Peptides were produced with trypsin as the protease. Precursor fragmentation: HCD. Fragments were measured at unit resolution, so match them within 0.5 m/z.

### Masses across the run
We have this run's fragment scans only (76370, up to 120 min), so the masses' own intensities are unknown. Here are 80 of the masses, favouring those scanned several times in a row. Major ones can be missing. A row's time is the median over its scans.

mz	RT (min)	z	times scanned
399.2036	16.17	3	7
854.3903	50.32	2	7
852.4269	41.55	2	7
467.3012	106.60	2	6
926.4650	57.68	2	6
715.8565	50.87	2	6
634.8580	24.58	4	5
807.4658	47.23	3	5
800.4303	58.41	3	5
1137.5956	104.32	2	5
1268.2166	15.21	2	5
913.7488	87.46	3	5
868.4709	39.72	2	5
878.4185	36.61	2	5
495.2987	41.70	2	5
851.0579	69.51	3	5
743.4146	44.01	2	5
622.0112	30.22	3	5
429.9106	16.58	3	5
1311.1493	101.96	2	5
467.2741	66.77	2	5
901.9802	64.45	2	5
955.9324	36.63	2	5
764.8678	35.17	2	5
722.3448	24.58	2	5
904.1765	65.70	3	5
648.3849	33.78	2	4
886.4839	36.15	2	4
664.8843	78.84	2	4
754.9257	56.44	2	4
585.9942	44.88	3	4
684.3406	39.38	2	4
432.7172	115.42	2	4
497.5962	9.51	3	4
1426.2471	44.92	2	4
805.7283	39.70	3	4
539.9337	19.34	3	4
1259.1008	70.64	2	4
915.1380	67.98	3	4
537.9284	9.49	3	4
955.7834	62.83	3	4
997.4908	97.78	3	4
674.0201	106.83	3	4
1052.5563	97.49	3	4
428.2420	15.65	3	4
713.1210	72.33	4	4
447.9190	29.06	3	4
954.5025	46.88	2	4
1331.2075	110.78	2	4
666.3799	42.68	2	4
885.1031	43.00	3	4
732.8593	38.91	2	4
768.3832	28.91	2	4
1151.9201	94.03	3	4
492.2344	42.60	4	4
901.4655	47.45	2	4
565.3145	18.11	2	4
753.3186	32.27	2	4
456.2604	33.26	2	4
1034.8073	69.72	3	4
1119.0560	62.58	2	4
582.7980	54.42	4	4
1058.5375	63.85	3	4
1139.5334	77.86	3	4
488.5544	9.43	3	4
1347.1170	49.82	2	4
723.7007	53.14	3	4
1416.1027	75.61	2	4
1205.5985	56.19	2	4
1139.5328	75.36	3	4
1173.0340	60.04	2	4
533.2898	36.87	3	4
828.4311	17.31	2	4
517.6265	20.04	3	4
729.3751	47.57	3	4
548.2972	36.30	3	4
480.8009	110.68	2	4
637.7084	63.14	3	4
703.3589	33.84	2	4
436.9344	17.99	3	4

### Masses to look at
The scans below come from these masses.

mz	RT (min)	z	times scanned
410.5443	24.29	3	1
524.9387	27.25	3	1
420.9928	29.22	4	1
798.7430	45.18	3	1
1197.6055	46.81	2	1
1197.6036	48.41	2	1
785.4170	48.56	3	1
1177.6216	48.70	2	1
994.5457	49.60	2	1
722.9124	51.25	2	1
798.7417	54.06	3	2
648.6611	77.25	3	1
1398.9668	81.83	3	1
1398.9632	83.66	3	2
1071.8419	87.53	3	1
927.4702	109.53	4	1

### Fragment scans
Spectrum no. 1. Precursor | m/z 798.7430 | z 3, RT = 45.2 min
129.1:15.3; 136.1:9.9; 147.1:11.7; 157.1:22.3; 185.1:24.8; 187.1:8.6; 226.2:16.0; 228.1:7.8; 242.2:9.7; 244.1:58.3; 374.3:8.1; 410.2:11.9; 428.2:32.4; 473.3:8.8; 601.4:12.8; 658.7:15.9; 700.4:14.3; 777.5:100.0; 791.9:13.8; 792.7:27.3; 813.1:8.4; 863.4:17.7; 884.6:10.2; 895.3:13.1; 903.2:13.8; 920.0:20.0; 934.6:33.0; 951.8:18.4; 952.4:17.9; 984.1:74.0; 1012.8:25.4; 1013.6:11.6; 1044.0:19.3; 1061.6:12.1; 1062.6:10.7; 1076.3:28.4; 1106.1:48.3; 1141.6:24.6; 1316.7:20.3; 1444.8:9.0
Hits:
- LAGEGEAGQHGAPAGDLYVQVQVK 99%
Interpreted peaks: y1 = 147.1; y3 = 374.3; y4 = 473.3; y5 = 601.4; y6 = 700.4; y7 = 863.4; y12 = 1316.7; y12^2 = 658.7; y14 = 1444.8; y15^2 = 791.9; y19^2 = 984.1; y20^2 = 1012.8; b2 = 185.1; b3 = 242.2; b5 = 428.2; y1-H2O = 129.1; y2-H2O = 228.1; b5-H2O = 410.2; b20-H2O^2 = 952.4; a2 = 157.1; prec-H2O^3 = 792.7; immonium Y = 136.1

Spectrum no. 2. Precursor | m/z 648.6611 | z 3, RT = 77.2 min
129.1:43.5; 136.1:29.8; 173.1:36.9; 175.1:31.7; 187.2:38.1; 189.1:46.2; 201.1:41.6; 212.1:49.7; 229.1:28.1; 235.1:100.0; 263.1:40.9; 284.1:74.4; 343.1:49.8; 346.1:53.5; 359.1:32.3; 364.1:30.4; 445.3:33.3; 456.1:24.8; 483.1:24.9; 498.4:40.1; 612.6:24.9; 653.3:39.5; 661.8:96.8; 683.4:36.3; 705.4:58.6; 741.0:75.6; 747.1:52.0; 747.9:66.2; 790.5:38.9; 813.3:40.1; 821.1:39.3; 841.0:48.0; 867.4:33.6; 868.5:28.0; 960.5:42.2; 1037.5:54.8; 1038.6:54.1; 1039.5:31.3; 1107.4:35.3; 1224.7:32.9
Hits:
- DFTVASPAEFVTRFGGNK at M+1 90%
Interpreted peaks: y12^2 = 661.8; y13^2 = 705.4; y14^2 = 741.0; y15^2 = 790.5; y16^2 = 841.0; b2 = 263.1; b3 = 364.1; b15^2 = 813.3; y1-H2O = 129.1; b3-H2O = 346.1; a2 = 235.1

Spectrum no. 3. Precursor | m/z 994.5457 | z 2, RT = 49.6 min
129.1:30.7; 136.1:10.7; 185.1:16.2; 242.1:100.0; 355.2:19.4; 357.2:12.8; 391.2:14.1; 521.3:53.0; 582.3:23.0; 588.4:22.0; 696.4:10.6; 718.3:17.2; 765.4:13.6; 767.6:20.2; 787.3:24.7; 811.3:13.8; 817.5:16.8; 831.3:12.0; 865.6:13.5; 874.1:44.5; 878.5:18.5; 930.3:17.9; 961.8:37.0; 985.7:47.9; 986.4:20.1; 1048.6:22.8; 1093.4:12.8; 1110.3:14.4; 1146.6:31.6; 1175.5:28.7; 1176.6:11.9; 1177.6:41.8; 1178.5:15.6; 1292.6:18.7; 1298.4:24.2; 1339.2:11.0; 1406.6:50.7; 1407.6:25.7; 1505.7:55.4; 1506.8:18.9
Hits:
- LQIKVNDEGIIEDARFK 99%
Interpreted peaks: y4 = 521.3; y6 = 765.4; y7 = 878.5; y9 = 1048.6; y10 = 1177.6; y11 = 1292.6; y12 = 1406.6; y13 = 1505.7; y14^2 = 817.5; y15^2 = 874.1; b2 = 242.1; b3 = 355.2; b5 = 582.3; b6 = 696.4; b7 = 811.3; y1-H2O = 129.1; b10-NH3 = 1093.4; prec-H2O^2 = 985.7; y10 13C = 1178.5; y12 13C = 1407.6; y13 13C = 1506.8

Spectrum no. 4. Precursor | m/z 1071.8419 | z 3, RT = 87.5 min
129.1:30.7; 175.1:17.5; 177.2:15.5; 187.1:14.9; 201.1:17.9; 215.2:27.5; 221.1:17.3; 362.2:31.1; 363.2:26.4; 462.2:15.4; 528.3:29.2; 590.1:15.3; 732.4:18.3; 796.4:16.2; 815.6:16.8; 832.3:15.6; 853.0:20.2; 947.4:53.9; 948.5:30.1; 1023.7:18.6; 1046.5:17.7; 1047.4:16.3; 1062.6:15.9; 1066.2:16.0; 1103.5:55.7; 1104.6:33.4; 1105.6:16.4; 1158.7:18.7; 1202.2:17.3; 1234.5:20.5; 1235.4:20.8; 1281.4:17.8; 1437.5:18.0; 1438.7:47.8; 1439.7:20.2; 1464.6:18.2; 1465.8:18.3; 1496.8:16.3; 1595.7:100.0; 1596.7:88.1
Hits: no confident match

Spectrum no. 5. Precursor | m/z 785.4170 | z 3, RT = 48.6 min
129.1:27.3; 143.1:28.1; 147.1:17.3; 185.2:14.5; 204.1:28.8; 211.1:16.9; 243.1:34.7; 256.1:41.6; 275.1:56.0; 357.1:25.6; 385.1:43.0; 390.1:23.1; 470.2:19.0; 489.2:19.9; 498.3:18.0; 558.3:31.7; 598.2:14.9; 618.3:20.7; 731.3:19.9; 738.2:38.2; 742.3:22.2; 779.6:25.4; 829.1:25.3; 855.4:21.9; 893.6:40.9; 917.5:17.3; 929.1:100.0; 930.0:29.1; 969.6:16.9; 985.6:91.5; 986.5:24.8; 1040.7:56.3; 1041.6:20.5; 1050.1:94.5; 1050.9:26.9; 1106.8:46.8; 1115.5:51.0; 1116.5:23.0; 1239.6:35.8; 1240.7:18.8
Hits:
- AALELAEQREKPTWLEVDAGK 99%
Interpreted peaks: y1 = 147.1; y2 = 204.1; y3 = 275.1; y4 = 390.1; y5 = 489.2; y6 = 618.3; y7 = 731.3; y8 = 917.5; y10 = 1115.5; y10^2 = 558.3; y14^2 = 829.1; y15^2 = 893.6; y16^2 = 929.1; y17^2 = 985.6; y18^2 = 1050.1; y19^2 = 1106.8; y19^3 = 738.2; b2 = 143.1; b3 = 256.1; b4 = 385.1; b5 = 498.3; b11 = 1239.6; b18^2 = 1040.7; y1-H2O = 129.1; a4 = 357.1; a5 = 470.2; prec-H2O^3 = 779.6; y10 13C = 1116.5; b11 13C = 1240.7

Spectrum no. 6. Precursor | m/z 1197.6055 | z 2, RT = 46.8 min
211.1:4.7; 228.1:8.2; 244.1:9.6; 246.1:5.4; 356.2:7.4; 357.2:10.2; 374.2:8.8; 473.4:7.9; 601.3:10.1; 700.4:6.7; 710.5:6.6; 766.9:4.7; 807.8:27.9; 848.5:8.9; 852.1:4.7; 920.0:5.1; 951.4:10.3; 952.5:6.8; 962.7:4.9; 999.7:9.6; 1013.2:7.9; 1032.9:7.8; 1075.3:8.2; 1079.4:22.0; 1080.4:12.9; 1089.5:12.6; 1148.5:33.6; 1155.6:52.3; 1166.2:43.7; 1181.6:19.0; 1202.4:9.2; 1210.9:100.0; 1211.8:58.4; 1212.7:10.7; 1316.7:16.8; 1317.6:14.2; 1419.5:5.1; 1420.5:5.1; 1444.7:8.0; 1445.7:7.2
Same neutral mass as scan 1, in a different charge state, but 2 min later. Shared peaks include scan 1's y3, y4, y5, y6, y12 and y14.
Hits:
- LAGEGEAGQHGAPAGDLYVQVQVK 90%
Interpreted peaks: y2 = 246.1; y3 = 374.2; y4 = 473.4; y5 = 601.3; y6 = 700.4; y10 = 1148.5; y12 = 1316.7; y14 = 1444.7; y18^2 = 920.0; b22^2 = 1075.3; y2-H2O = 228.1; y3-H2O = 356.2; y3-NH3 = 357.2; y12 13C = 1317.6; y14 13C = 1445.7

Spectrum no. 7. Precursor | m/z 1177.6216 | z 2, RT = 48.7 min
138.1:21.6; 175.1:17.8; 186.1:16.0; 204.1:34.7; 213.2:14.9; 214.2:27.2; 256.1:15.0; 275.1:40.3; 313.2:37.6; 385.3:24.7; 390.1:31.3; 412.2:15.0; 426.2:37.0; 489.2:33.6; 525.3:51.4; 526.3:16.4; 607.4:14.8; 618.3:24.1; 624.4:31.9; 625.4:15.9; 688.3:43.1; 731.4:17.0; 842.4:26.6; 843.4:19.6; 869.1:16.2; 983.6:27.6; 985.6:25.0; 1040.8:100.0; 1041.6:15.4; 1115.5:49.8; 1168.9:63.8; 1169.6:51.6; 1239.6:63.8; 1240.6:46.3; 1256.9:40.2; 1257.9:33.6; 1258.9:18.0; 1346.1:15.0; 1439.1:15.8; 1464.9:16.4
The same neutral mass as scan 5, at another charge and at about the same time. The peaks in common include that scan's y2, y3, y4, y5, y6, y7, y10 and y17^2.
Hits:
- AALELAEQREKPTWLEVDAGK 90%
Interpreted peaks: y2 = 204.1; y3 = 275.1; y4 = 390.1; y5 = 489.2; y6 = 618.3; y7 = 731.4; y10 = 1115.5; y17^2 = 985.6; b3 = 256.1; b4 = 385.3; b11 = 1239.6; b15^2 = 869.1; b18^2 = 1040.8; y2-H2O = 186.1; prec-H2O^2 = 1168.9; prec-NH3^2 = 1169.6; b11 13C = 1240.6

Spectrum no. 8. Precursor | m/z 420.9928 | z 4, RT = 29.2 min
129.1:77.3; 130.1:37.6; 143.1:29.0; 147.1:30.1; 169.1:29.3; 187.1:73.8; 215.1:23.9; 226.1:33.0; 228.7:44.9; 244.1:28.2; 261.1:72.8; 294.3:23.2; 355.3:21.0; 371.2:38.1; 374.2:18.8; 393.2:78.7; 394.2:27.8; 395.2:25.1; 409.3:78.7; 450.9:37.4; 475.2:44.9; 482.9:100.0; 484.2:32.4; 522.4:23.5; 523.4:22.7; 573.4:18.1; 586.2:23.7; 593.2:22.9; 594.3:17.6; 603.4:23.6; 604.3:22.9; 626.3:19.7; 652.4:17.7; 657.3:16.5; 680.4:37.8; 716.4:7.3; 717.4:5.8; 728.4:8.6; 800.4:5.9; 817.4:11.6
Hits:
- TIRIPVHM(+15.99)IETINK 99%
Interpreted peaks: y1 = 147.1; y2 = 261.1; y3 = 374.2; y4 = 475.2; y5 = 604.3; b2 = 215.1; b3 = 371.2; b4 = 484.2; b6 = 680.4; b7 = 817.4; b7^2 = 409.3; b8^2 = 482.9; y1-H2O = 129.1; y2-NH3 = 244.1; y5-H2O = 586.2; b7-NH3 = 800.4; a2 = 187.1

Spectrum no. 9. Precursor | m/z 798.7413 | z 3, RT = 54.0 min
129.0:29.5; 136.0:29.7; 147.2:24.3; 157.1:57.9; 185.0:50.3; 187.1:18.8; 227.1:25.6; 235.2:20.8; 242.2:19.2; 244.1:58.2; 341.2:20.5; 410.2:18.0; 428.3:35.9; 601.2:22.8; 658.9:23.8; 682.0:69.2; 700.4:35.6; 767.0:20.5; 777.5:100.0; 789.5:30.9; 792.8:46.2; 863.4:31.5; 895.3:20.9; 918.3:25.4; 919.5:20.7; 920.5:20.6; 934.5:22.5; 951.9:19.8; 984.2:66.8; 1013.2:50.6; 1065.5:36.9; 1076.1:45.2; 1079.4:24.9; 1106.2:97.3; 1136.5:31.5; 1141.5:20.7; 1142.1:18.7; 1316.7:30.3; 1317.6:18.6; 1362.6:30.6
The same precursor as scan 1, but 9 min later. Shared peaks include scan 1's b5, y1, y5, y6, y7, y12, y12^2 and y19^2.
Hits:
- LAGEGEAGQHGAPAGDLYVQVQVK 90%
Interpreted peaks: y1 = 147.2; y5 = 601.2; y6 = 700.4; y7 = 863.4; y12 = 1316.7; y12^2 = 658.9; y19^2 = 984.2; y23^2 = 1141.5; b2 = 185.0; b3 = 242.2; b5 = 428.3; y1-H2O = 129.0; b5-H2O = 410.2; a2 = 157.1; prec-H2O^3 = 792.8; immonium Y = 136.0; y12 13C = 1317.6

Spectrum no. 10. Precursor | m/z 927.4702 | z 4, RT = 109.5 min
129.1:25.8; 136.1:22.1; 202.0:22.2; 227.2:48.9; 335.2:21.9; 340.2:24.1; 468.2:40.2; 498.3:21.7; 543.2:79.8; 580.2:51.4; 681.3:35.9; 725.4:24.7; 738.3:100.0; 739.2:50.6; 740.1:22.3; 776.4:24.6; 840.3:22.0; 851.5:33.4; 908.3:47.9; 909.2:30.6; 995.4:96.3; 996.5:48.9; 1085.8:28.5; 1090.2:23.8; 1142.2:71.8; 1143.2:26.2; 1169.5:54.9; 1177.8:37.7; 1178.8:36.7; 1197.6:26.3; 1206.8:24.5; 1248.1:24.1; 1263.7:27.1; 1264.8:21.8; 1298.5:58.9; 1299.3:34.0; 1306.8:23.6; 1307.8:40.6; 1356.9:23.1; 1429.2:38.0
Hits:
- SNPQAELIKDVYGIDDALRAIAGDSVSGLGTGGMSTK 99%
Interpreted peaks: y3 = 335.2; y6 = 580.2; y7 = 681.3; y8 = 738.3; y9 = 851.5; y10 = 908.3; y11 = 995.4; y23^2 = 1090.2; y35^3 = 1169.5; b2 = 202.0; b20^2 = 1085.8; b21^2 = 1142.2; b22^2 = 1177.8; b24^2 = 1263.7; b26^2 = 1356.9; b28^2 = 1429.2; y11^2 or b5 = 498.3; b23-NH3^2 or b23-H2O^2 = 1197.6; y26-NH3^2 or y26-H2O^2 = 1248.1; immonium Y = 136.1; y8 13C = 739.2; y10 13C = 909.2; y11 13C = 996.5

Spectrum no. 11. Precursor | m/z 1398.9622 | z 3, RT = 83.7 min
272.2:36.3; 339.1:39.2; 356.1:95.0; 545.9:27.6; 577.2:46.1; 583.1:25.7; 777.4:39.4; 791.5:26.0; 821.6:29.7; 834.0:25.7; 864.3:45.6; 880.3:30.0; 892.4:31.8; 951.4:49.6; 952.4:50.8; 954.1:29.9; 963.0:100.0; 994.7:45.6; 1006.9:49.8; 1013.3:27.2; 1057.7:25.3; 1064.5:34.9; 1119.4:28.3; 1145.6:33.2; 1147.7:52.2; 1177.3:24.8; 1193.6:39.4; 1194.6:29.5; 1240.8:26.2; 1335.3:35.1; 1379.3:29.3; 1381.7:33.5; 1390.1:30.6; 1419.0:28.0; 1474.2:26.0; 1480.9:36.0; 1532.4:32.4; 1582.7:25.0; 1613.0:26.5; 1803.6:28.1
Hits:
- LNQLSN(+0.98)QVDNLRLADNDSDGSPMDSDGEELSSSISEWR 35%
- LNQLSNQ(+0.98)VDNLRLADNDSDGSPMDSDGEELSSSISEWR 20%
- LNQLSNQVDNLRLADN(+0.98)DSDGSPMDSDGEELSSSISEWR 10%
- LNQLSNQVDNLRLADNDSDGSPMDSDGEELSSSISEWR at M+1 10%
- something else 25%
Interpreted peaks for the leading candidate: y4 = 577.2; y6 = 777.4; y7 = 864.3; y8 = 951.4; y9 = 1064.5; b3 = 356.1; b9 = 1013.3; y29-H2O^2 = 1582.7; b3-NH3 = 339.1; b17-H2O^2 or y17-H2O^2 = 954.1; b17^2 or y17^2 = 963.0; b18^2 or y18^2 = 1006.9; y10 or y22^2 = 1193.6

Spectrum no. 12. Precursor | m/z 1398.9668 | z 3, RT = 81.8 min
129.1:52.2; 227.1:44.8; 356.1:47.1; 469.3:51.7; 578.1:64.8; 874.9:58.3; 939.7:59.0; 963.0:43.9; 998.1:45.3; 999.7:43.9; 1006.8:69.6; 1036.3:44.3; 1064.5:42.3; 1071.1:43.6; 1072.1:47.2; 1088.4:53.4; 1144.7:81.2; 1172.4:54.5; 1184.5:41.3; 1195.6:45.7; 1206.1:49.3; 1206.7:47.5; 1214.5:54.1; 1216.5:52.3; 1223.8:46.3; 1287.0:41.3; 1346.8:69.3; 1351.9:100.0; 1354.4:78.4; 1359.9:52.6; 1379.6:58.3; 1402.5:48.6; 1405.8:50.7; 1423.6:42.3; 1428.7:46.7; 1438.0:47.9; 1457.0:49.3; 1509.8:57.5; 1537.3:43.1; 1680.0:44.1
Hits:
- LNQLSNQVDNLRLADNDSDGSPMDSDGEELSSSISEWR at M+1 50%
- something else 50%
Interpreted peaks: y9 = 1064.5; y12 = 1379.6; b3 = 356.1; b4 = 469.3

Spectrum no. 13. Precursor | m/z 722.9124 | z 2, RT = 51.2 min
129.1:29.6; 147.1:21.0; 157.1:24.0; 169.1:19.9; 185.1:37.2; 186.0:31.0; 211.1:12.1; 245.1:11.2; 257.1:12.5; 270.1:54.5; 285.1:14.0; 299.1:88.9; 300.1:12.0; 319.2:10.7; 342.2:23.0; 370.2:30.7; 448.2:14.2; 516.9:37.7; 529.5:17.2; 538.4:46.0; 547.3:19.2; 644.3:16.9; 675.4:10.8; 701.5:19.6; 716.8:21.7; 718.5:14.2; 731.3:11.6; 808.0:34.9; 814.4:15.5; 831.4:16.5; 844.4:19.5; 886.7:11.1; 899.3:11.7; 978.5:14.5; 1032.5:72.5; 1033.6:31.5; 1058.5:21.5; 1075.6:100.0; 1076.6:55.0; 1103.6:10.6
Hits:
- LANAPFIK(+43.01)VEATK 90%
Interpreted peaks: y1 = 147.1; y3 = 319.2; y4 = 448.2; y5 = 547.3; y6 = 718.5; y7 = 831.4; y8 = 978.5; y9 = 1075.6; y9^2 = 538.4; b2 = 185.1; b3 = 299.1; b4 = 370.2; y1-H2O = 129.1; y7-NH3 = 814.4; y9-NH3 = 1058.5; a2 = 157.1; a4 = 342.2; y9 13C = 1076.6

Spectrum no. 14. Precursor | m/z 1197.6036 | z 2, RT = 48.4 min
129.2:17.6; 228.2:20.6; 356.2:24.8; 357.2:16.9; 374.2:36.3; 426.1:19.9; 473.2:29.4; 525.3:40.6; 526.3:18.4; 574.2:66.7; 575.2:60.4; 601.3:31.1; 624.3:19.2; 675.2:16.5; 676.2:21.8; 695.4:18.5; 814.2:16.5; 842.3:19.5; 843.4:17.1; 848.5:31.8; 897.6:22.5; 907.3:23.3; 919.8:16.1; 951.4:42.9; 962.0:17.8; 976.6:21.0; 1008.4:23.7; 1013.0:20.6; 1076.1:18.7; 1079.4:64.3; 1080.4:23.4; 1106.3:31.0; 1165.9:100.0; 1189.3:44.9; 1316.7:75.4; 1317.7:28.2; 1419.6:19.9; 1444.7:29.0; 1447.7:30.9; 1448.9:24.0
Same precursor as scan 6, but 2 min later. The peaks in common include scan 6's y3, y4, y5, y12, y14 and y18^2.
Hits:
- LAGEGEAGQHGAPAGDLYVQVQVK 90%
Interpreted peaks: y3 = 374.2; y4 = 473.2; y5 = 601.3; y8 = 976.6; y12 = 1316.7; y14 = 1444.7; y18^2 = 919.8; b19^2 = 897.6; y2-H2O = 228.2; y3-H2O = 356.2; y12 13C = 1317.7

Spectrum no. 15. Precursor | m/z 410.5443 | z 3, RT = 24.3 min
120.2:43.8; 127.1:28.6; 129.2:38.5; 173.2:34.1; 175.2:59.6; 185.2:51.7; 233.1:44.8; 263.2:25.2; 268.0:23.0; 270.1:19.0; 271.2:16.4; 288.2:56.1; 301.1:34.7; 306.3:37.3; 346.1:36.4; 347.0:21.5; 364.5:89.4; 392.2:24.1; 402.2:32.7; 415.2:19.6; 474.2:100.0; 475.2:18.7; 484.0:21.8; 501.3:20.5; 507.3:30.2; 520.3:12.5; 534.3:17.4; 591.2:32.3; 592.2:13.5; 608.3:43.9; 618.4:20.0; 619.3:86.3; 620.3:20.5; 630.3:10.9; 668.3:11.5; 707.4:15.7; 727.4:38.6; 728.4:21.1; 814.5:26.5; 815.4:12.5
Hits:
- (-17.03)-QRFFGHGELR 99%
Interpreted peaks: y1 = 175.2; y2 = 288.2; y4 = 474.2; y5^2 = 306.3; y6 = 668.3; b2 = 268.0; b3 = 415.2; b5 = 619.3; y2-H2O = 270.1; a4 = 534.3; immonium F = 120.2; y4 13C = 475.2; b5 13C = 620.3

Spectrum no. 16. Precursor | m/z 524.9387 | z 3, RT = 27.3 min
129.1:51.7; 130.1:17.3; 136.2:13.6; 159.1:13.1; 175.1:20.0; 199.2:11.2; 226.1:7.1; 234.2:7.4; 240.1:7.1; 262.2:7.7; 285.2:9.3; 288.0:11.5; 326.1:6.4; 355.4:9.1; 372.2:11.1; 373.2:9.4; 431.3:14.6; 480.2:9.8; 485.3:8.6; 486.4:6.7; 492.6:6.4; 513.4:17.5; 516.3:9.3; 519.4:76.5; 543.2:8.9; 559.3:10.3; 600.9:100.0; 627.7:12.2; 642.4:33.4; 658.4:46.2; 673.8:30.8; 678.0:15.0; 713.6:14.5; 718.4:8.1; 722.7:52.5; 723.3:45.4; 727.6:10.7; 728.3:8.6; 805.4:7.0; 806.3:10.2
Hits:
- KEDWRLWQAGQR 99%
Interpreted peaks: y1 = 175.1; y4 = 431.3; y9^2 = 600.9; y10^2 = 658.4; y11^2 = 722.7; y2-H2O = 285.2; b2-H2O = 240.1; y5 or b4 = 559.3; prec-H2O^3 = 519.4; immonium W = 159.1

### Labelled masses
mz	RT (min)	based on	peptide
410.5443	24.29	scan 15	(-17.03)-QRFFGHGELR
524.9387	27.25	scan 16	KEDWRLWQAGQR
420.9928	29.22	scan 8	TIRIPVHM(+15.99)IETINK
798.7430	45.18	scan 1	LAGEGEAGQHGAPAGDLYVQVQVK
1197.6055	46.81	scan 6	LAGEGEAGQHGAPAGDLYVQVQVK
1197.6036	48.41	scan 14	LAGEGEAGQHGAPAGDLYVQVQVK
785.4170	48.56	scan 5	AALELAEQREKPTWLEVDAGK
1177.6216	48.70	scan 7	AALELAEQREKPTWLEVDAGK
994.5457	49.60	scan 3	LQIKVNDEGIIEDARFK
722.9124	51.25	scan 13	LANAPFIK(+43.01)VEATK
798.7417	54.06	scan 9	LAGEGEAGQHGAPAGDLYVQVQVK
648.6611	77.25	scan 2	DFTVASPAEFVTRFGGNK at M+1
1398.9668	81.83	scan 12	LNQLSNQVDNLRLADNDSDGSPMDSDGEELSSSISEWR at M+1 (only a guess)
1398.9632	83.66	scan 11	LNQLSN(+0.98)QVDNLRLADNDSDGSPMDSDGEELSSSISEWR (only a guess)
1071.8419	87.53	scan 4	unknown
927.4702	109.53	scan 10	SNPQAELIKDVYGIDDALRAIAGDSVSGLGTGGMSTK